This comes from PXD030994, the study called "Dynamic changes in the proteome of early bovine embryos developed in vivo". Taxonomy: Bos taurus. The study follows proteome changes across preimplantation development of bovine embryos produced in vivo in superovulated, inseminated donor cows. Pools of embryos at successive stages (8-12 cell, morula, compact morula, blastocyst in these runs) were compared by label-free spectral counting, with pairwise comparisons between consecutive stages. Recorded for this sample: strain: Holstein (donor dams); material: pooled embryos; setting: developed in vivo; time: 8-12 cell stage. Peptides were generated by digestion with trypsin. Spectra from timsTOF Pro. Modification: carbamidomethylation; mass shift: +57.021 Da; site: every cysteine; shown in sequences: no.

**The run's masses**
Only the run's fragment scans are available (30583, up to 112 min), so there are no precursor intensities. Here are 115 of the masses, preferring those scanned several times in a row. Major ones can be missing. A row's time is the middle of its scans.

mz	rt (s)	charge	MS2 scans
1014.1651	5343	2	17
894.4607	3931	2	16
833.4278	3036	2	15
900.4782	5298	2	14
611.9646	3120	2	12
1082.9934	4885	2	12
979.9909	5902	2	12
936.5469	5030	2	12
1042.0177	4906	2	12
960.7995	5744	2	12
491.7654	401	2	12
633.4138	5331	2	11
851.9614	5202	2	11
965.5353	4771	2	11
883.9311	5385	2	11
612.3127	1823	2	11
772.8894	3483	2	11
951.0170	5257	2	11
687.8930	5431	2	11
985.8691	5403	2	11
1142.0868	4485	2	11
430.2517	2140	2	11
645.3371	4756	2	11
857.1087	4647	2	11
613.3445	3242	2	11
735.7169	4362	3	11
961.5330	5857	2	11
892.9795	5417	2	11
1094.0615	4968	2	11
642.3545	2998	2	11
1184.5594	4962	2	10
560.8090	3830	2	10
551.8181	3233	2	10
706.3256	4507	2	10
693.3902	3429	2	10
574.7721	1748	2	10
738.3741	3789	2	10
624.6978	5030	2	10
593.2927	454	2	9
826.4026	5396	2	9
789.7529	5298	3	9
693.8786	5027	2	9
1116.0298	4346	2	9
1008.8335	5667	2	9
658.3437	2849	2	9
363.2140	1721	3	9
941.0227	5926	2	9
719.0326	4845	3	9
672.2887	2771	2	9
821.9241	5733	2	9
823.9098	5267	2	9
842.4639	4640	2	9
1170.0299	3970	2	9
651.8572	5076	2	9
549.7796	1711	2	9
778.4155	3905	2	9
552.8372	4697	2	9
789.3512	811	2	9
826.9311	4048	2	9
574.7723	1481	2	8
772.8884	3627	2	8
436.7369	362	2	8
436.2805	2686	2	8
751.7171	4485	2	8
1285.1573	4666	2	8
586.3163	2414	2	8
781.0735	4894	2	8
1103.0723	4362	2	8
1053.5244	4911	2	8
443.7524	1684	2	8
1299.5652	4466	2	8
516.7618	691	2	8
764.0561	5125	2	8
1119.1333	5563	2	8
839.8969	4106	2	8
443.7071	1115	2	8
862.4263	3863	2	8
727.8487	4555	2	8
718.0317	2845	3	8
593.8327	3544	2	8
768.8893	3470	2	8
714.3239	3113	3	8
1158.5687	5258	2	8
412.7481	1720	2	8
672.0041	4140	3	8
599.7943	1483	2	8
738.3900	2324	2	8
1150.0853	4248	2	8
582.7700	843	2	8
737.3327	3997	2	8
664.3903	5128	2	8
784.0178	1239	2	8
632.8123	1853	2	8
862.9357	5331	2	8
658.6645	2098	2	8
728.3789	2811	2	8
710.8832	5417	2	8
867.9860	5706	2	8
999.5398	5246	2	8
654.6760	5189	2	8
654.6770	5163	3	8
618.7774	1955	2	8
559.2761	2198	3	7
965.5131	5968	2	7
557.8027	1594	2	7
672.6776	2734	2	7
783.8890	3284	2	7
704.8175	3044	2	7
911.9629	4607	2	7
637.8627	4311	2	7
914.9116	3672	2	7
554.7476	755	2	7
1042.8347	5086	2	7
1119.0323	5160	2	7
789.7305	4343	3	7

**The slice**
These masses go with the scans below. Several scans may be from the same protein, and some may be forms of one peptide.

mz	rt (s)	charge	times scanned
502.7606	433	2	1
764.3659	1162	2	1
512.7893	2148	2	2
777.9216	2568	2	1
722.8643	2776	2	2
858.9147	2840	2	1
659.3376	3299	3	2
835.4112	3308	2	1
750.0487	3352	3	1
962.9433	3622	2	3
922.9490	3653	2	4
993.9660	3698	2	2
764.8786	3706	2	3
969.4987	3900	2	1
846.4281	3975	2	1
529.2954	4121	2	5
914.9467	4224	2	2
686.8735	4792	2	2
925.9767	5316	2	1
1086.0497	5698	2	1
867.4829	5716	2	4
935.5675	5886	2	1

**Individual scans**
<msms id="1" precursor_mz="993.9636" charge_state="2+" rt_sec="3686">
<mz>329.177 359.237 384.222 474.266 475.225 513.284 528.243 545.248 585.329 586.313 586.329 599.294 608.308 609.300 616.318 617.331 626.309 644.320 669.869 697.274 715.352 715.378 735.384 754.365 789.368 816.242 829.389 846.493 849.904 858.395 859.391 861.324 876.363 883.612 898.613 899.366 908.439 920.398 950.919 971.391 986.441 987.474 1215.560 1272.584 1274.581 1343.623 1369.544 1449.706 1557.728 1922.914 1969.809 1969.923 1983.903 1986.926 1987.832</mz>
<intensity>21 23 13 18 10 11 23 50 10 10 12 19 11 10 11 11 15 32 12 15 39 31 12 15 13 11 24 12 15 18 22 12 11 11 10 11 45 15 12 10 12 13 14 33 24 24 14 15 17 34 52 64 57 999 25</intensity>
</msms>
Identified fragments:
y3 +AIR 359.237
y4 +D 474.266
y8 908.439
y11 +GYS 1215.560
y12 +G 1272.584
y13 +A 1343.623
y15 +DV 1557.728
y17(2+) +GT 858.395
b4 329.177
b6 +TD 545.248
b7 +V 644.320
b8 +A 715.352
b10 +GG 829.389
b7-H2O 626.309
b9-H2O 754.365
p 1986.926
ID: TGLGTDVAGGYSSSM(ox)LDAIR (99%)

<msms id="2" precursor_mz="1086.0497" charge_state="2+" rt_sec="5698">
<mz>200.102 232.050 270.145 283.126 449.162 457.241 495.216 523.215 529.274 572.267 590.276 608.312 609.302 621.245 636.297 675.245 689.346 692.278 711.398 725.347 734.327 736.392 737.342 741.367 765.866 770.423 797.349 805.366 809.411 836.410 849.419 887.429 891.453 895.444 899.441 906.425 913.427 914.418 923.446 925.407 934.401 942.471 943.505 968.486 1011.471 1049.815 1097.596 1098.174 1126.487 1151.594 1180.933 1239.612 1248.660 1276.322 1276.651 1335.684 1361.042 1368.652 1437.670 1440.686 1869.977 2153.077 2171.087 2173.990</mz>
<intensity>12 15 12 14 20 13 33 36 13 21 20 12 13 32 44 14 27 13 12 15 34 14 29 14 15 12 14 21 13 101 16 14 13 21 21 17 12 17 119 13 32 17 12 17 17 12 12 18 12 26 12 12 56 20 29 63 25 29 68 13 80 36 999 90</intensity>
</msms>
Identified fragments:
y3 +FYK 457.241
y10 1151.594
y11 +P 1248.660
y12 +S 1335.684
b4 523.215
b5 +L 636.297
b6 +T 737.342
b7 +V 836.410
b8 +S 923.446
a8 895.444
p 2171.087
ID: FPDYLTVSPPIGDLQAFYK (90%)

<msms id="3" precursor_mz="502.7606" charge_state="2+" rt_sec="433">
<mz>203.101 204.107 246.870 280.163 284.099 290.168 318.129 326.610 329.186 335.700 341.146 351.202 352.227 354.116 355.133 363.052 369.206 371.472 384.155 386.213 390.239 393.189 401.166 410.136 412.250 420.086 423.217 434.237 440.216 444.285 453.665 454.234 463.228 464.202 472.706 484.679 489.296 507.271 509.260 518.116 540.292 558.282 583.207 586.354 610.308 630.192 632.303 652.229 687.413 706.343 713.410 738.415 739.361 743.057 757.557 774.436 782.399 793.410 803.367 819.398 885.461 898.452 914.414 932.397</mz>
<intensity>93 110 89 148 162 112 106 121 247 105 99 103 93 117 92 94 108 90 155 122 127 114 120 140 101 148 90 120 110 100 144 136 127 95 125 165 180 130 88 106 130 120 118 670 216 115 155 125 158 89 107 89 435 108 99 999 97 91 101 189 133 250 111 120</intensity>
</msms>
Identified fragments:
y4 390.239
y5 +V 489.296
y6 +P 586.354
y7 +T 687.413
y8 +S 774.436
b3 +TES 318.129
y9-H2O 885.461
b4-H2O 401.166
a2 203.101
ID: TESTPVTAAK (99%)

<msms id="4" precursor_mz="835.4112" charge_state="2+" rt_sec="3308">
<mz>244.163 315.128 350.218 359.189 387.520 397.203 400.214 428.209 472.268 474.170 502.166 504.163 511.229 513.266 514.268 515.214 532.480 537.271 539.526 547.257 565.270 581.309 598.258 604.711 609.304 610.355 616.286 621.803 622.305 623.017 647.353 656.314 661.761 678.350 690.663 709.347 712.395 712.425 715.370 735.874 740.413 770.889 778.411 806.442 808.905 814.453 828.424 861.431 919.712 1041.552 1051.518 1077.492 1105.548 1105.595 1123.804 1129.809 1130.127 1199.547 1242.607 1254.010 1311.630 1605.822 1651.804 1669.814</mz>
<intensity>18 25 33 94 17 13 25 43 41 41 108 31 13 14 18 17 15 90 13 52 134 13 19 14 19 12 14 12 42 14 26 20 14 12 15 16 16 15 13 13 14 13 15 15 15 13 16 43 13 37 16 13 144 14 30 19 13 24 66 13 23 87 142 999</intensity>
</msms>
Identified fragments:
y3 +PDK 359.189
y4 +L 472.268
y7 +IEM(ox) 861.431
y9 +PF 1105.548
y10 +H 1242.607
y10(2+) 621.803
y11(2+) +I 678.350
y13(2+) +AN 770.889
b3 +EAN 315.128
b4 +I 428.209
b5 +H 565.270
b9 1051.518
b11 +M(ox)L 1311.630
b11(2+) 656.314
y9-CH4SO 1041.552
b5-H2O 547.257
a4 400.214
a5 537.271
p 1669.814
ID: EANIHPFIEM(ox)LPDK (99%)

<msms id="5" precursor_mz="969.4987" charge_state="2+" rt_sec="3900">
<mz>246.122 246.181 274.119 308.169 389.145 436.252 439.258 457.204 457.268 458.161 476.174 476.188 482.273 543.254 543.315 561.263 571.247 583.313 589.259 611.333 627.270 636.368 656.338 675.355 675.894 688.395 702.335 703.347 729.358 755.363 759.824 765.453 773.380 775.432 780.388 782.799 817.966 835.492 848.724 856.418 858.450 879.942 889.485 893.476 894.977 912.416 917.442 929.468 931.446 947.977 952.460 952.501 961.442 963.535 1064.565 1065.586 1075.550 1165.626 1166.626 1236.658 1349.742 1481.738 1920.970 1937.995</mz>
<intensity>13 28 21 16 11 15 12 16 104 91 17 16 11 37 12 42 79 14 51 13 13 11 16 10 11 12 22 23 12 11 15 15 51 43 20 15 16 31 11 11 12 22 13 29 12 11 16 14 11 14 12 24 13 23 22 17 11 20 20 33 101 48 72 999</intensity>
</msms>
Identified fragments:
y2 +VK 246.181
y4 +PN 457.268
y9 963.535
y9(2+) 482.273
y10 +T 1064.565
y11 +T 1165.626
y11(2+) 583.313
y12 +A 1236.658
y13 +L 1349.742
y15(2+) +SI 775.432
y17(2+) +LD 889.485
b2 +CL 274.119
b3 +D 389.145
b4 +S 476.174
b5 +I 589.259
b6 +L 702.335
b7 +A 773.380
b14 1481.738
b4-H2O 458.161
b5-H2O 571.247
b7-H2O 755.363
b8-H2O 856.418
a2 246.122
a5 561.263
p 1937.995
internal HGL 308.169
y11 M+1 1166.626
ID: CLDSILATTQAHGLPNVK (99%)

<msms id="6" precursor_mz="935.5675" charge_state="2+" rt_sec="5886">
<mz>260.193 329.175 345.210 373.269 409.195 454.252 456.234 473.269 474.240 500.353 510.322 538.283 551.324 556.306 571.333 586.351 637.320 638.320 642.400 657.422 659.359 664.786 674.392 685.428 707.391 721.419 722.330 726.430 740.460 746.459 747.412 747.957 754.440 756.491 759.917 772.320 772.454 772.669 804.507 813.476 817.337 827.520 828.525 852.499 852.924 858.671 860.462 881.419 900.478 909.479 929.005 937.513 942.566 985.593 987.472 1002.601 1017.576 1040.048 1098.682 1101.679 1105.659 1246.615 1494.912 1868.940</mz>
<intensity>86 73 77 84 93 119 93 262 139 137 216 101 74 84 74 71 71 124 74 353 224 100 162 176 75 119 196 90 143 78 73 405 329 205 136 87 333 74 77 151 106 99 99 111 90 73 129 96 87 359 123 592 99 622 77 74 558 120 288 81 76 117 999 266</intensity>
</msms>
Identified fragments:
y2 +LK 260.193
y7 657.422
y8 +V 756.491
y9 +A 827.520
y11 +GT 985.593
y12 +L 1098.682
y16 1494.912
y16(2+) 747.957
y17(2+) +L 804.507
b4 473.269
b5 +L 586.351
b7 +SV 772.454
b9 +LG 942.566
b7-H2O 754.440
internal PLSVL 510.322
y9 M+1 828.525
ID: YVLPLSVLGTAVGGAVLLK (99%)

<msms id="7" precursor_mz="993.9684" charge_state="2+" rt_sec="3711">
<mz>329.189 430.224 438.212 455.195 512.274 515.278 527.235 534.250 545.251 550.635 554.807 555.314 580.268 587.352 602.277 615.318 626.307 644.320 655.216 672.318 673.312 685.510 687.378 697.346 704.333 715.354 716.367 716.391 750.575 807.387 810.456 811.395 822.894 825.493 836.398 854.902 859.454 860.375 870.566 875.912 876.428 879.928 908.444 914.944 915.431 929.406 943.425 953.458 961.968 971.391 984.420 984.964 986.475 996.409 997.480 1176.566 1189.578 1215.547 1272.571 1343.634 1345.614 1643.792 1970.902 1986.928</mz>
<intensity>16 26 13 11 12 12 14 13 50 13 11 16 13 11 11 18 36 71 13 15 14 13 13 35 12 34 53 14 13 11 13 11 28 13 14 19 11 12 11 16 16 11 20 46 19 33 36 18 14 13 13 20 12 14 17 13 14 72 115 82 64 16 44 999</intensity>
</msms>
The same precursor as scan 1 and at about the same time. Recurring here: that scan's b6, b7, b8, y8, y11, y12 and y13.
Identified fragments:
y5 587.352
y8 +SSM(ox) 908.444
y11 +GYS 1215.547
y12 +G 1272.571
y13 +A 1343.634
y13(2+) 672.318
y18(2+) 914.944
b5 430.224
b6 +D 545.251
b7 +V 644.320
b8 +A 715.354
y6-H2O 716.367
b6-H2O 527.235
b7-H2O 626.307
b8-H2O 697.346
b10-H2O 811.395
p-CH4SO(2+) 961.968
p-H2O(2+) 984.964
p 1986.928
ID: TGLGTDVAGGYSSSM(ox)LDAIR (90%)

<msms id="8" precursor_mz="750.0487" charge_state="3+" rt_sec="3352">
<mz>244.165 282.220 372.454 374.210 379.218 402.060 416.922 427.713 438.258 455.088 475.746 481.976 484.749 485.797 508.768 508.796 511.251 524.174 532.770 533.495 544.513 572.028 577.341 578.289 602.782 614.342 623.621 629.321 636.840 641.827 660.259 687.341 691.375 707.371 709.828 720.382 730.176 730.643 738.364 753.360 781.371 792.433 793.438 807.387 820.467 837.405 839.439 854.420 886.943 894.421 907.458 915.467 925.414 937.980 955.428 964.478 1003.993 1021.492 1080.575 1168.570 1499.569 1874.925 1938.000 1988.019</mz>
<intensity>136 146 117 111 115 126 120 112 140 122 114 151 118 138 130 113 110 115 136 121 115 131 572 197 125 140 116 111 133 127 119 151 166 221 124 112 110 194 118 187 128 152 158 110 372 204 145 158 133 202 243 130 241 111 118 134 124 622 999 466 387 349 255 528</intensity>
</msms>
Identified fragments:
y2 +PK 244.165
y5 +PVH 577.341
y6 +N 691.375
y7 +T 792.433
y8 +D 907.458
y9 +G 964.478
y10 +G 1021.492
y10(2+) 511.251
y11 +F 1168.570
y17 1874.925
y17(2+) 937.980
y18 +I 1988.019
b3 +M(ox)LI 374.210
b6 +NQH 753.360
b7 +T 854.420
b7(2+) 427.713
b9 +LL 1080.575
b10(2+) +F 614.342
b7-NH3 837.405
b8-NH3(2+) 475.746
ID: M(ox)LINQHTLLFGGDTNPVHPK (99%)

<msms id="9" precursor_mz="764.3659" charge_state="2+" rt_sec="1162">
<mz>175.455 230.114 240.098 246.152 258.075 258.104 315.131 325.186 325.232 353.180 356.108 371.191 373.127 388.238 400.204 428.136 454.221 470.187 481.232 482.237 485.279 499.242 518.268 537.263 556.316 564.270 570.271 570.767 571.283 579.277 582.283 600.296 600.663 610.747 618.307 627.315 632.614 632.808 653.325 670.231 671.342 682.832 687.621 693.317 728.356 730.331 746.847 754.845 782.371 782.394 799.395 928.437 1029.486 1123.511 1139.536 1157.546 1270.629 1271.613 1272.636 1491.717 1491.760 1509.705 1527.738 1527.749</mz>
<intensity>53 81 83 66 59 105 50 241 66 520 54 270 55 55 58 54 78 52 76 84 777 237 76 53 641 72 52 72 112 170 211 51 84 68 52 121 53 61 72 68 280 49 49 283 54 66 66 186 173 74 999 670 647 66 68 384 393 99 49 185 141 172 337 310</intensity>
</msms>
Identified fragments:
y2 +AR 246.152
y5 +PAA 485.279
y6 +A 556.316
y7 +D 671.342
y8 +Q 799.395
y8(2+) 400.204
y9 +E 928.437
y10 +T 1029.486
y11 +Q 1157.546
y11(2+) 579.277
y12 +L 1270.629
b2 +EQ 258.104
b3 +L 371.191
b4 +Q 499.242
b5 +T 600.296
y7-H2O 653.325
y8-NH3 782.371
y11-H2O 1139.536
y11-H2O(2+) 570.271
y11-NH3(2+) 570.767
y12-NH3(2+) 627.315
b2-H2O 240.098
b3-H2O 353.180
b4-H2O 481.232
b5-H2O 582.283
a2 230.114
p 1527.738
ID: EQLQTEQDAPAAAR (99%)

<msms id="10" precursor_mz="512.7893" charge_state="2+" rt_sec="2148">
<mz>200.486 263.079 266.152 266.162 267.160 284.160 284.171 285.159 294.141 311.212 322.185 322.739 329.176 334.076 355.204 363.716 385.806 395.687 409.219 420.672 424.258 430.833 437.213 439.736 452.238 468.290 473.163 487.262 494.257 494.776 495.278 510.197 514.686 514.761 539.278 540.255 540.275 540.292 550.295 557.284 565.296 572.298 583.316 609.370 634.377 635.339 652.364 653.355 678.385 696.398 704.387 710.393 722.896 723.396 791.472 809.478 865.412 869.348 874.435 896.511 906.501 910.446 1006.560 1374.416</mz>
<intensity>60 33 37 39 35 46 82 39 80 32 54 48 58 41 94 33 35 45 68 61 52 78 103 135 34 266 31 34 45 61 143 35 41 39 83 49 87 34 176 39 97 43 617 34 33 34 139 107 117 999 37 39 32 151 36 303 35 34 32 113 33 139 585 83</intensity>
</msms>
Identified fragments:
y2 +HK 284.171
y3 +A 355.204
y4 +L 468.290
y5 +D 583.316
y6 +L 696.398
y7 +I 809.478
y8 +S 896.511
b3 +QSI 329.176
b5 +LD 557.284
b8(2+) +LAH 439.736
y5-H2O 565.296
y6-H2O 678.385
y7-H2O 791.472
b4-H2O 424.258
b5-H2O 539.278
b5-NH3 540.255
b6-H2O 652.364
b6-NH3 653.355
b7-H2O 723.396
internal LAH 322.185
ID: QSILDLAHK (99%)

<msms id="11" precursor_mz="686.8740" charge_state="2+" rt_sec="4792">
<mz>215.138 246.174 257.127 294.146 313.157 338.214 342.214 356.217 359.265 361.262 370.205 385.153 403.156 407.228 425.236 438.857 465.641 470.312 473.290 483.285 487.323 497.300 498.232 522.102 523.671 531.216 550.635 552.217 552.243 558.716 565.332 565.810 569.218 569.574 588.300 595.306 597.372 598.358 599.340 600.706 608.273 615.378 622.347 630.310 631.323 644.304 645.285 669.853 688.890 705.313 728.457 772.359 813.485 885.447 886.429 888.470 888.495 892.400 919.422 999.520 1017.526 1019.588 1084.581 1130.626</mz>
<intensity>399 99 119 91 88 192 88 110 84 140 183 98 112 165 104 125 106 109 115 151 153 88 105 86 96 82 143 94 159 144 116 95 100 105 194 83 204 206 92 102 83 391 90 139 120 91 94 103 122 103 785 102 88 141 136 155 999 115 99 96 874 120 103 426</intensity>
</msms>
Identified fragments:
y3 +LVK 359.265
y4 +Q 487.323
y5 +Q 615.378
y6 +I 728.457
y7 +C 888.495
y8 +E 1017.526
y9 +L 1130.626
y9(2+) 565.810
y10(2+) +L 622.347
b3 +ELL 356.217
b5 +EC 645.285
b7 +IQ 886.429
y5-NH3 598.358
y8-H2O 999.520
b3-H2O 338.214
a2 215.138
internal IQQ 370.205
internal ECIQ 531.216
ID: ELLECIQQLVK (99%)

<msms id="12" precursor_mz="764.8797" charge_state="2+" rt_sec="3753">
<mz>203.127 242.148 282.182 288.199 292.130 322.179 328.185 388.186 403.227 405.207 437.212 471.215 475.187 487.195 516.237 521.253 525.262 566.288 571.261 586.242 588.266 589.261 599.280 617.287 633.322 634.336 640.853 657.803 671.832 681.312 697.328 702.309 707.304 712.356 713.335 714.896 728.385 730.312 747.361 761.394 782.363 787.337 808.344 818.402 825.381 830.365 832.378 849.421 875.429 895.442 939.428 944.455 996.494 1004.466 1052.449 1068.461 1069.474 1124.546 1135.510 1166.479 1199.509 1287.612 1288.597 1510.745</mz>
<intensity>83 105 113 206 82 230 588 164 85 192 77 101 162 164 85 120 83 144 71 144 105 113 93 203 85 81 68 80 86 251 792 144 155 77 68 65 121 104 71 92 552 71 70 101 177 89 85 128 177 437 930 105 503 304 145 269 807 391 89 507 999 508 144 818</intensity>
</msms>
Identified fragments:
y2 +IR 288.199
y3 +D 403.227
y4 +Y 566.288
y5 +D 681.312
y6 +T 782.363
y7 +L 895.442
y8 +T 996.494
y9 +Q 1124.546
y10 +Y 1287.612
b2 +QL 242.148
b3 +Y 405.207
b3-NH3 388.186
b4-NH3 516.237
b5-NH3 617.287
ID: QLYQTLTDYDIR (99%)
Likely co-fragmented peptide: VDIMENQIM(ox)DFR (2+, m/z 763.85): b3 328.185, y3 437.212, b5 588.266, y5 697.328, b6 702.309, y6 825.381, b7 830.365, y7 939.428, y8 1068.461, y9 1199.509

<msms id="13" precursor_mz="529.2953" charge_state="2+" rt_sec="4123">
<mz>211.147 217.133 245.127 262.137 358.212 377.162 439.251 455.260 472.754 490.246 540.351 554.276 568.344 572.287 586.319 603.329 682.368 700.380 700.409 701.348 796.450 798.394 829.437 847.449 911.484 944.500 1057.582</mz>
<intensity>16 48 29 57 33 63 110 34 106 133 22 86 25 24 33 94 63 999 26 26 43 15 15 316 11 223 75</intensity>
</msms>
Identified fragments:
y2 +DK 262.137
y3 +D 377.162
y4 +I 490.246
y5 +I 603.329
y6 +P 700.380
y7 +F 847.449
y8 +P 944.500
y8(2+) 472.754
b3 +LPF 358.212
b4 +P 455.260
b5 +I 568.344
b7 +ID 796.450
b8 +D 911.484
y6-H2O 682.368
y7-H2O 829.437
a5 540.351
p 1057.582
internal PF-CO 217.133
internal PF 245.127
internal PIID 439.251
internal PIIDD 554.276
ID: LPFPIIDDK (99%)

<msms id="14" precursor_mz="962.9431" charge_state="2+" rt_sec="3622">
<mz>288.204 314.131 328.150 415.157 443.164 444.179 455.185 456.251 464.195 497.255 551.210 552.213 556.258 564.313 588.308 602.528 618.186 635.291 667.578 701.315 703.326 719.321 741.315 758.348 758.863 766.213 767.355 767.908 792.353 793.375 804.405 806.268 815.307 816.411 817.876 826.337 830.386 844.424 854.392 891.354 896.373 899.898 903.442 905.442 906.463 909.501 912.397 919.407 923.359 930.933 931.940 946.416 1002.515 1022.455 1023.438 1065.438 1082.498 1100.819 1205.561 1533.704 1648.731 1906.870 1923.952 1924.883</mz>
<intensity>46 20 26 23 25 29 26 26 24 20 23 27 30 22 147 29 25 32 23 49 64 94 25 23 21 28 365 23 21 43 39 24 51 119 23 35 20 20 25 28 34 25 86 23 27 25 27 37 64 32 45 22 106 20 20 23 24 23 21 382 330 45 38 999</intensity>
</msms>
Identified fragments:
y2 +IR 288.204
y5 +GQD 588.308
y6 +D 703.326
y7 +I 816.411
y8 +S 903.442
y9 +V 1002.515
y14 1533.704
y14(2+) 767.355
y15 +D 1648.731
b6 719.321
b8 +GM(ox) 923.359
b9 +V 1022.455
y14-NH3(2+) 758.863
b6-H2O 701.315
b7-H2O 758.348
p 1924.883
internal DPT 314.131
ID: LYDPTEGM(ox)VSIDGQDIR (99%)

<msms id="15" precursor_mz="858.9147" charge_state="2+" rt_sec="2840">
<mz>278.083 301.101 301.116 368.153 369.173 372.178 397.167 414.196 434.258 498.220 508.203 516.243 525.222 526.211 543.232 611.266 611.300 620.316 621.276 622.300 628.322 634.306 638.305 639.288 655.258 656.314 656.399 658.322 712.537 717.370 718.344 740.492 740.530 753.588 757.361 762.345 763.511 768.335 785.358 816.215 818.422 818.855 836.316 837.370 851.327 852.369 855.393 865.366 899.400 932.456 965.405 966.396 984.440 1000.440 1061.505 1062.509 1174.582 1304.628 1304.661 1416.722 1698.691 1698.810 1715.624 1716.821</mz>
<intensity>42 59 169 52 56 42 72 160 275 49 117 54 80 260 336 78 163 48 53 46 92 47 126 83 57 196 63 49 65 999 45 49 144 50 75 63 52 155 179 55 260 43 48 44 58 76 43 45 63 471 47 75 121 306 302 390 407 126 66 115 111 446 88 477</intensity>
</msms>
Identified fragments:
y4 434.258
y6 +GE 620.316
y7 +P 717.370
y8 +T 818.422
y9 +N 932.456
y10 +E 1061.505
y11 +L 1174.582
y13 +LE 1416.722
b3 +GNE 301.116
b4 +L 414.196
b5 +E 543.232
b6 +L 656.314
b7 +E 785.358
b8 +N 899.400
b9 +T 1000.440
b4-NH3 397.167
b5-H2O 525.222
b5-NH3 526.211
b6-H2O 638.305
b6-NH3 639.288
b7-NH3 768.335
a6 628.322
a7 757.361
y10 M+1 1062.509
ID: GNELELENTPGESLSK (99%)

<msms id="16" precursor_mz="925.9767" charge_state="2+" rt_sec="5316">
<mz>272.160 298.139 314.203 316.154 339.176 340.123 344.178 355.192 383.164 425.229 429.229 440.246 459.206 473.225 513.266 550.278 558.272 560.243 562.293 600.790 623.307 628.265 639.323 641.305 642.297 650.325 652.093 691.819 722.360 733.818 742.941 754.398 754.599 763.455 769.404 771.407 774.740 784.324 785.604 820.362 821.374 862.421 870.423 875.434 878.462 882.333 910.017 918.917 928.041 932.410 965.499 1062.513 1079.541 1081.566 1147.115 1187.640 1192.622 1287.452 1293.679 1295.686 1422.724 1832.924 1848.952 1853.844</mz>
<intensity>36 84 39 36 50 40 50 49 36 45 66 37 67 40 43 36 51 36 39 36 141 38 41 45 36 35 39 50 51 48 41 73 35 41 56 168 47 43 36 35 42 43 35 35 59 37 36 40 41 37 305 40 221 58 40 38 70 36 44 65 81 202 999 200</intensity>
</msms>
Identified fragments:
y7 878.462
y8 +S 965.499
y9 +N 1079.541
y10 +L 1192.622
y11 +T 1293.679
y12 +E 1422.724
b3 +VSE 316.154
b4 +L 429.229
b5 +E 558.272
y9-NH3 1062.513
b3-H2O 298.139
b6-H2O 641.305
b7-H2O 754.398
internal LET 344.178
internal SELE 459.206
internal ELET 473.225
ID: VSELETLNSSFENLLR (90%)

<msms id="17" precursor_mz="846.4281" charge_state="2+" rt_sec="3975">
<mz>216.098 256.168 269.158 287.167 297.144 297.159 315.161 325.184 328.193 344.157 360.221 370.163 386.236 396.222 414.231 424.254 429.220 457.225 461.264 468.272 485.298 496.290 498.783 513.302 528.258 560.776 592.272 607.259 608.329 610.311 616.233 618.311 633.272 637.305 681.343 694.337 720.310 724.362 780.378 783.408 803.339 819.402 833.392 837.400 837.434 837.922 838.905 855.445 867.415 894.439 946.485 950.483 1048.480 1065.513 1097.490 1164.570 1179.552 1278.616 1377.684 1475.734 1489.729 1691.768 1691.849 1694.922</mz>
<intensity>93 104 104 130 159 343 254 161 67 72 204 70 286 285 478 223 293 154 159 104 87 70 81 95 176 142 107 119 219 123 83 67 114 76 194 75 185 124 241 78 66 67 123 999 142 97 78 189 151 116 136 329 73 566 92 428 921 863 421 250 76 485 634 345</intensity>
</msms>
Identified fragments:
y4 360.221
y5 +T 461.264
y6 +F 608.329
y8 +GD 780.378
y9 +G 837.400
y10 +L 950.483
y11 +D 1065.513
y12 +N 1179.552
y13 +V 1278.616
y14 +V 1377.684
b3 +GAS 216.098
b4 +V 315.161
b5 +V 414.231
b6 +V 513.302
b9 +NDL 855.445
y9-H2O 819.402
y11-NH3 1048.480
b5-H2O 396.222
b7-NH3 610.311
b8-H2O 724.362
a4 287.167
a5 386.236
p-NH3(2+) 837.922
p 1691.849
ID: GASVVVNDLGGDFTGVGK (99%)

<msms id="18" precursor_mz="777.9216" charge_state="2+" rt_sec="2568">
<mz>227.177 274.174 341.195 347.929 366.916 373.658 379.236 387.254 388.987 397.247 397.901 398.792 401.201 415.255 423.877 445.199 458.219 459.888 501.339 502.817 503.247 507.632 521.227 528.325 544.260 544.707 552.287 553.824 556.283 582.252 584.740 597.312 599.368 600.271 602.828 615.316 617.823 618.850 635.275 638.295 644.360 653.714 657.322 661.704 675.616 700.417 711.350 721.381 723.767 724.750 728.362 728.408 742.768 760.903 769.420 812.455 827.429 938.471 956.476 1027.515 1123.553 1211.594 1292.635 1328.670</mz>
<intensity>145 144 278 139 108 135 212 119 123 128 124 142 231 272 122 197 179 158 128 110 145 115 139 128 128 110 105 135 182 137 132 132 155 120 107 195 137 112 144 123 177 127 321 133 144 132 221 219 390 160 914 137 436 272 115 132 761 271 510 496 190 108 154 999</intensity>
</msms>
Identified fragments:
y3 +GHK 341.195
y5 +TN 556.283
y6 +T 657.322
y7 +A 728.362
y8 +V 827.429
y9 +E 956.476
y10 +A 1027.515
y13 +TSL 1328.670
y14(2+) +L 721.381
b2 +IL 227.177
b4 +TS 415.255
b6 +LA 599.368
b7 +E 728.408
y7-NH3 711.350
y9-H2O 938.471
y11-NH3 1123.553
b4-H2O 397.247
a4 387.254
a7 700.417
p-NH3(2+) 769.420
internal SLAE 401.201
ID: ILTSLAEVATTNGHK (99%)

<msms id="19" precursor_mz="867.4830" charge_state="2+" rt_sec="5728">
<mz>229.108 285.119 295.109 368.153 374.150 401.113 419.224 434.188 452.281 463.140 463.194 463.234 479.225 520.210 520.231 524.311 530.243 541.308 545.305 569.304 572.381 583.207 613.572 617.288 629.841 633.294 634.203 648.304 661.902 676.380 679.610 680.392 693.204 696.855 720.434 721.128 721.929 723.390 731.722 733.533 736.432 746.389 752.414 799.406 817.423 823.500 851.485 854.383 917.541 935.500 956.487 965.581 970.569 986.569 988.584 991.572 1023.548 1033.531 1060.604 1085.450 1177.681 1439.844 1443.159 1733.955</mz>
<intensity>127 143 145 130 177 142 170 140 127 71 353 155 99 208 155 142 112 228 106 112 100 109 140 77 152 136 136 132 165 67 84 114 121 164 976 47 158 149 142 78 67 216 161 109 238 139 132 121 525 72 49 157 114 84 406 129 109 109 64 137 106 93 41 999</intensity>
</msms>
Identified fragments:
y9 917.541
y10 +A 988.584
y15 1439.844
y15(2+) 720.434
b2 +FM(ox) 295.109
b4 +PA 463.194
b5 +G 520.231
b6 +L 633.294
b7 +I 746.389
b8 +A 817.423
y10-H2O 970.569
b3-H2O 374.150
b6-CH4SO 569.304
b8-H2O 799.406
p 1733.955
internal PAGLI 452.281
ID: FM(ox)PAGLIAGASLLMVVK (90%)

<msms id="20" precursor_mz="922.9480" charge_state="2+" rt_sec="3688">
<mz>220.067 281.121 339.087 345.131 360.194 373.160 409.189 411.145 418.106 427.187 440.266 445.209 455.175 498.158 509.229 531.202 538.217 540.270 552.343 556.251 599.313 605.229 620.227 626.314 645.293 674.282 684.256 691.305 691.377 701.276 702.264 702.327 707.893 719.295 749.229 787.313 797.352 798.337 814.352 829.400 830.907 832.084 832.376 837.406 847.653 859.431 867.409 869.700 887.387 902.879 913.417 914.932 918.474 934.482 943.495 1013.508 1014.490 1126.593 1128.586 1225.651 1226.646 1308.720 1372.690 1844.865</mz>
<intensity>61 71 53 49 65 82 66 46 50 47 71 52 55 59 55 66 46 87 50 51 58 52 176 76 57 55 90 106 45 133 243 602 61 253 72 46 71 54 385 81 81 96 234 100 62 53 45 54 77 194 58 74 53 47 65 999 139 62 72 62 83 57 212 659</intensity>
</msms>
Identified fragments:
y6 702.327
y9 +PTI 1013.508
y10 +L 1126.593
y11 +V 1225.651
y12 +M(ox) 1372.690
y15(2+) +DSV 837.406
b6 620.227
b7 +V 719.295
b8 +L 832.376
b5-H2O 455.175
b7-H2O 701.276
b7-NH3 702.264
a7 691.305
p 1844.865
internal M(ox)VL 360.194
y11 M+1 1226.646
ID: NGDSVM(ox)VLPTIPEEEAK (90%)

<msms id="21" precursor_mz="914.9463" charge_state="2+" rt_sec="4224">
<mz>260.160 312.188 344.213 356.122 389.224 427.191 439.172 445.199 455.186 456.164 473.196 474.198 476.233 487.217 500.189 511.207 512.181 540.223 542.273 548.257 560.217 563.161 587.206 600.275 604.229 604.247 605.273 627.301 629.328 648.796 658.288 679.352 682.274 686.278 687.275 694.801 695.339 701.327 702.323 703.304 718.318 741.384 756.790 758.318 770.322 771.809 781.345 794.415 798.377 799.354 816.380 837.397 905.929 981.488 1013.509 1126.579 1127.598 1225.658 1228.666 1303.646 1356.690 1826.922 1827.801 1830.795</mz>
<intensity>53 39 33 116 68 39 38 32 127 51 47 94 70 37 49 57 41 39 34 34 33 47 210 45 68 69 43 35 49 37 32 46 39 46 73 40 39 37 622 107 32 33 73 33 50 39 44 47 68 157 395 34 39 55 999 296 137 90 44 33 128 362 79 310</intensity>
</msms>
Relative to scan 20, this peptide measures about 16.00 Da lighter. The peaks in common include that scan's y6, y9, y10 and y11. Moved by the same mass: scan 20's b6 to 604.229, b7 to 703.304, b8 to 816.380, y12 to 1356.690.
Identified fragments:
y4 476.233
y5 +E 605.273
y6 +P 702.323
y9 +PTI 1013.509
y10 +L 1126.579
y11 +V 1225.658
y12 +M 1356.690
b5 473.196
b6 +M 604.229
b7 +V 703.304
b8 +L 816.380
b4-H2O 356.122
b5-H2O 455.186
b5-NH3 456.164
b6-NH3 587.206
b7-NH3 686.278
b8-H2O 798.377
b8-NH3 799.354
a5 445.199
p-H2O(2+) 905.929
internal LPT 312.188
ID: NGDSVMVLPTIPEEEAK (90%)

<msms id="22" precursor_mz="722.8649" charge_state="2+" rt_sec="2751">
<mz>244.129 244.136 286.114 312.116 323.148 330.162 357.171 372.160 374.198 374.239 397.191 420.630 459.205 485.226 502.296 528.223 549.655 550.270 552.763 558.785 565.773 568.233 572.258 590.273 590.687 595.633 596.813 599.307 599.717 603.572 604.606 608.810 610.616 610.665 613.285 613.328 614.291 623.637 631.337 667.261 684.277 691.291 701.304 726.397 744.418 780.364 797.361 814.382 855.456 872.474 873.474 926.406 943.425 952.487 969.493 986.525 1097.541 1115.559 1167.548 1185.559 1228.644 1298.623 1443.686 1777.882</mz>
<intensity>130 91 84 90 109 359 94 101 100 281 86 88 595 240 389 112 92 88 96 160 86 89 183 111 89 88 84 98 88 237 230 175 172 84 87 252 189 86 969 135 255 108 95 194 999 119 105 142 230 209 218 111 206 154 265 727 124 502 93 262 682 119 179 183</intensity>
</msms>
Identified fragments:
y3 +LNK 374.239
y4 +Q 502.296
y5 +E 631.337
y6 +I 744.418
y7 +Q 872.474
y8 +N 986.525
y9 +E 1115.559
y10 +L 1228.644
b3 +SEL 330.162
b4 +E 459.205
b6 +NQ 701.304
b7 +I 814.382
b8 +E 943.425
b11 +QLN 1298.623
y2-NH3 244.129
y5-H2O 613.328
y6-H2O 726.397
y7-NH3 855.456
y8-NH3 969.493
y9-H2O 1097.541
b6-NH3 684.277
b7-NH3 797.361
b8-NH3 926.406
b10-NH3 1167.548
internal LEN 357.171
y7 M+1 873.474
ID: SELENQIEQLNK (99%)

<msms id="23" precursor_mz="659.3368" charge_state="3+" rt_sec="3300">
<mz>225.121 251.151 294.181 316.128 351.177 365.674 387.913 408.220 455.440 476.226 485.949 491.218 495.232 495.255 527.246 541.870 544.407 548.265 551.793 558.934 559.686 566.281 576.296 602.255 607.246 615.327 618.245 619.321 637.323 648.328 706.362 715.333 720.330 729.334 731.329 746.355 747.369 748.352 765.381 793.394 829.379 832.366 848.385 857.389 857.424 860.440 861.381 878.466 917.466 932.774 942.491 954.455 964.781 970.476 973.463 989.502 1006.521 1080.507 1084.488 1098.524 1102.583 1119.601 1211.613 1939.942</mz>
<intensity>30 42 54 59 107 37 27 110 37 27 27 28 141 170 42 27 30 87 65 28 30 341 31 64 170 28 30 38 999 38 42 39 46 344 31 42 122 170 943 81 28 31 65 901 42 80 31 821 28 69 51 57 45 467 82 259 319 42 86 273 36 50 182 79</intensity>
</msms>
Identified fragments:
y2 +FK 294.181
y3 +N 408.220
y4 +S 495.255
y6 +AA 637.323
y7 +Q 765.381
y8 +L 878.466
y9 +Q 1006.521
y10 +L 1119.601
b2 +IH 251.151
b4 +PM(ox) 495.232
b5 +A 566.281
b6 +Y 729.334
b7 +Q 857.389
b8 +L 970.476
b9 +Q 1098.524
b10 +L 1211.613
y6-H2O 619.321
y7-H2O 747.369
y7-NH3 748.352
y8-H2O 860.440
y9-NH3 989.502
y10-NH3 1102.583
y10-NH3(2+) 551.793
y11-H2O(2+) 615.327
b5-H2O 548.265
b7-CH4SO 793.394
b9-H2O 1080.507
internal PM(ox)A 316.128
internal PM(ox)AYQ 607.246
internal PM(ox)AYQL 720.330
ID: IHPM(ox)AYQLQLQAASNFK (99%)

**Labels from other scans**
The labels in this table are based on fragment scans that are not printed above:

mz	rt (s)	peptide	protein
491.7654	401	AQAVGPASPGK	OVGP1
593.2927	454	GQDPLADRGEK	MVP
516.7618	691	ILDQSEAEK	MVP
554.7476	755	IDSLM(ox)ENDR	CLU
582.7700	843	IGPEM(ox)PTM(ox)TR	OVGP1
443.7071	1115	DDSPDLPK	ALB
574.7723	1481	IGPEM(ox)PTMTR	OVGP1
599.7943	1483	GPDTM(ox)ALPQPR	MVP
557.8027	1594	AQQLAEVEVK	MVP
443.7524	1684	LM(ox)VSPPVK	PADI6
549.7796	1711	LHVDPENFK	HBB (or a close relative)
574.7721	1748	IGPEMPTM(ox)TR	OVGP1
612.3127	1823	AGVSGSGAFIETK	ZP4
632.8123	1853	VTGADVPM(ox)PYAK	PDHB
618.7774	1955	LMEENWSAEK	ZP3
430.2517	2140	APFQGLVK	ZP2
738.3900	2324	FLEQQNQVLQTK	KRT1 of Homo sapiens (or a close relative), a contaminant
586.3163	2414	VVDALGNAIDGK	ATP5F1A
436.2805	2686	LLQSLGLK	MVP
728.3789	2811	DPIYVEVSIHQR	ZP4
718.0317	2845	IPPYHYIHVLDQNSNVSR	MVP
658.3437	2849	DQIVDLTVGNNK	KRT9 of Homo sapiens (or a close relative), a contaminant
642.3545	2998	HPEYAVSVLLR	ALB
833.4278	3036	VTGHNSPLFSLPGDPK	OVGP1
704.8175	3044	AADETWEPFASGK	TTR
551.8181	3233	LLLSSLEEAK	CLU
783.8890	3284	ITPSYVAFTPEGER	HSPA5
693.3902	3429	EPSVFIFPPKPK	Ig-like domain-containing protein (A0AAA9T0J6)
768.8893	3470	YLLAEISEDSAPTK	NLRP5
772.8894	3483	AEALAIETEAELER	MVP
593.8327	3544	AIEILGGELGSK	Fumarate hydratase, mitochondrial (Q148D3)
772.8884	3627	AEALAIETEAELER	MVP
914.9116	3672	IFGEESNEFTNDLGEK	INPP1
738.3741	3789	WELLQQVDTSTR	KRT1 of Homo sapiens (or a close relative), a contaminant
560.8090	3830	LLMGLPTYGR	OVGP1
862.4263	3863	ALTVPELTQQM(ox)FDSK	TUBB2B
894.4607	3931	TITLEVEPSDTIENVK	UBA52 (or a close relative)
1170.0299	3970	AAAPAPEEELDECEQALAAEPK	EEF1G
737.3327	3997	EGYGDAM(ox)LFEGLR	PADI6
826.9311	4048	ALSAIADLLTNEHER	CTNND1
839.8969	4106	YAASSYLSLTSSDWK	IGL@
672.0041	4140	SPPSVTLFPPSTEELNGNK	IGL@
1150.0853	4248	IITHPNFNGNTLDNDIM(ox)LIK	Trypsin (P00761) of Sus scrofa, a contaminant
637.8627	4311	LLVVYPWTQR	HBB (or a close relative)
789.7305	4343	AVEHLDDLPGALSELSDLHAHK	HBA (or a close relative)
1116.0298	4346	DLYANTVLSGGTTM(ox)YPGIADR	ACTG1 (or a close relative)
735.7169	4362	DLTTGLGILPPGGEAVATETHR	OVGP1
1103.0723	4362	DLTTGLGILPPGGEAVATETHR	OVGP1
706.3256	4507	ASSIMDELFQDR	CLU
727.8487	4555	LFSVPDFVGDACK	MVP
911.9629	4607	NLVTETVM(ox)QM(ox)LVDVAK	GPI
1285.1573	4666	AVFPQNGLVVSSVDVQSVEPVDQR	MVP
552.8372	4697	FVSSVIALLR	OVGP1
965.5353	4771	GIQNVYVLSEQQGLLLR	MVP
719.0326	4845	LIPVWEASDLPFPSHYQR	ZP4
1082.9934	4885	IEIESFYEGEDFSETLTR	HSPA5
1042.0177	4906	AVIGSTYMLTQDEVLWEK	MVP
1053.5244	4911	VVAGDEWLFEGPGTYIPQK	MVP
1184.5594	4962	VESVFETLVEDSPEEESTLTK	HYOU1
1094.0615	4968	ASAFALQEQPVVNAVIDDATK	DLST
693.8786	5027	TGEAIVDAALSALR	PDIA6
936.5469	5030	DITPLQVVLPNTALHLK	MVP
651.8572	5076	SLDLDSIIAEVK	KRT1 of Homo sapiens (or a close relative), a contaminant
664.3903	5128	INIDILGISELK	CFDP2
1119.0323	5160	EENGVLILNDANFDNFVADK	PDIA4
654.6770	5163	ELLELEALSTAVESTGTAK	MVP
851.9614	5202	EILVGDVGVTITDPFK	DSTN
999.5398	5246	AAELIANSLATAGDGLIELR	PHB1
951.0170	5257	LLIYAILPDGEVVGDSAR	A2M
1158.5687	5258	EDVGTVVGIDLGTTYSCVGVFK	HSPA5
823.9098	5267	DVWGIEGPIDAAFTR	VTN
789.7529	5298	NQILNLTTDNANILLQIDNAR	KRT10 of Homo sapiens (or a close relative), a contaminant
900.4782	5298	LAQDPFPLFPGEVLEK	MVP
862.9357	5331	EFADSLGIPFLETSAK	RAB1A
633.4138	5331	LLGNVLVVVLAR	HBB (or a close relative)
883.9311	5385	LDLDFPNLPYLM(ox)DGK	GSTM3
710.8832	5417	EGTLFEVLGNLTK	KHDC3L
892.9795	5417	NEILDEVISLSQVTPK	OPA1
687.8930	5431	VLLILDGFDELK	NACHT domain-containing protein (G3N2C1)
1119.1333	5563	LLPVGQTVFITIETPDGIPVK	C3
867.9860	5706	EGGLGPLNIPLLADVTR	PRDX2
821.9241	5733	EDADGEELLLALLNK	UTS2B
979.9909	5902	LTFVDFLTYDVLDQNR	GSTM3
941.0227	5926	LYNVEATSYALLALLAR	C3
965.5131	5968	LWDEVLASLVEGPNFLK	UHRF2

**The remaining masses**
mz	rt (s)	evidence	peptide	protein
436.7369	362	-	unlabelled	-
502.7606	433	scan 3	TESTPVTAAK	COPG1
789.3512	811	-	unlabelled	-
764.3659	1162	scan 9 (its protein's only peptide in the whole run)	EQLQTEQDAPAAAR	RNF170 (rests on one peptide)
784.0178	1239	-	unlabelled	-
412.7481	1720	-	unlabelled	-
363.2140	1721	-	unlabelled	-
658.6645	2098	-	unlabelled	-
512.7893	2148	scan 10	QSILDLAHK	BCAT1
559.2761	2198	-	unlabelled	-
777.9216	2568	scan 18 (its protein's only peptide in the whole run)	ILTSLAEVATTNGHK	HACE1 (rests on one peptide)
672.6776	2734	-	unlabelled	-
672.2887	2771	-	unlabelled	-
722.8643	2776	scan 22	SELENQIEQLNK	CENPF
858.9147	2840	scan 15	GNELELENTPGESLSK	ABCB1
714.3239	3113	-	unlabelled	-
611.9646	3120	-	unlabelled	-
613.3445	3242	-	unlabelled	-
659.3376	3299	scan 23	IHPM(ox)AYQLQLQAASNFK	CSNK2B
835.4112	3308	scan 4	EANIHPFIEM(ox)LPDK	ABCB1
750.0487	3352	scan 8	M(ox)LINQHTLLFGGDTNPVHPK	PDK3
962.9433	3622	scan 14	LYDPTEGM(ox)VSIDGQDIR	ABCB1
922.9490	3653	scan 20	NGDSVM(ox)VLPTIPEEEAK	PRDX6
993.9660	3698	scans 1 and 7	TGLGTDVAGGYSSSM(ox)LDAIR	GDA
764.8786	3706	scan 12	QLYQTLTDYDIR	CSNK2A1
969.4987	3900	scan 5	CLDSILATTQAHGLPNVK	METTL26
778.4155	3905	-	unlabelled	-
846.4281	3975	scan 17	GASVVVNDLGGDFTGVGK	HSD17B4
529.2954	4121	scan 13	LPFPIIDDK	PRDX6
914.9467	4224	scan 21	NGDSVMVLPTIPEEEAK	PRDX6
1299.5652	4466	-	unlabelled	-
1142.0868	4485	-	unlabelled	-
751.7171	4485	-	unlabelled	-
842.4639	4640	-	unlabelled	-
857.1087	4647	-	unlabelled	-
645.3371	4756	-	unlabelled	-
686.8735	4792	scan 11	ELLECIQQLVK	BCAT1
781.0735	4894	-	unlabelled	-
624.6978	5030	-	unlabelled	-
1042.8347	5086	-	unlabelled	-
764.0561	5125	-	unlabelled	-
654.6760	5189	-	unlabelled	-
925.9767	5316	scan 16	VSELETLNSSFENLLR	CENPF
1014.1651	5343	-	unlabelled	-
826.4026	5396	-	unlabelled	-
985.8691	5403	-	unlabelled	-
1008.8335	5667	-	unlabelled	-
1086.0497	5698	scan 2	FPDYLTVSPPIGDLQAFYK	RARS1
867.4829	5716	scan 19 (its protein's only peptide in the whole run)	FM(ox)PAGLIAGASLLMVVK	TMEM14C (rests on one peptide)
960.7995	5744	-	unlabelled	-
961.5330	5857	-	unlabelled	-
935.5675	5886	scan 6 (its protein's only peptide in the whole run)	YVLPLSVLGTAVGGAVLLK	RDH13 (rests on one peptide)

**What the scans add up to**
- Scans 4, 14 and 15: 3 peptides of ATP binding cassette subfamily B member 1 (ABCB1, A0A3Q1MB23). These scans cover residues 451-467, 640-655 and 1133-1146 of its 1267 residues.
- Scans 10 and 11: 2 peptides of Branched-chain-amino-acid aminotransferase (BCAT1, A0AAA9SX45). These scans cover residues 206-216 and 362-370 of its 456 residues.
- Scans 13, 20 and 21: 2 peptides of Peroxiredoxin-6 (PRDX6, O77834). These scans cover residues 98-106 and 183-199 of its 224 residues.
- Scans 16 and 22: 2 peptides of Centromere protein F (CENPF, A0AAA9SYD6). These scans cover residues 2060-2071 and 2416-2431 of its 3304 residues.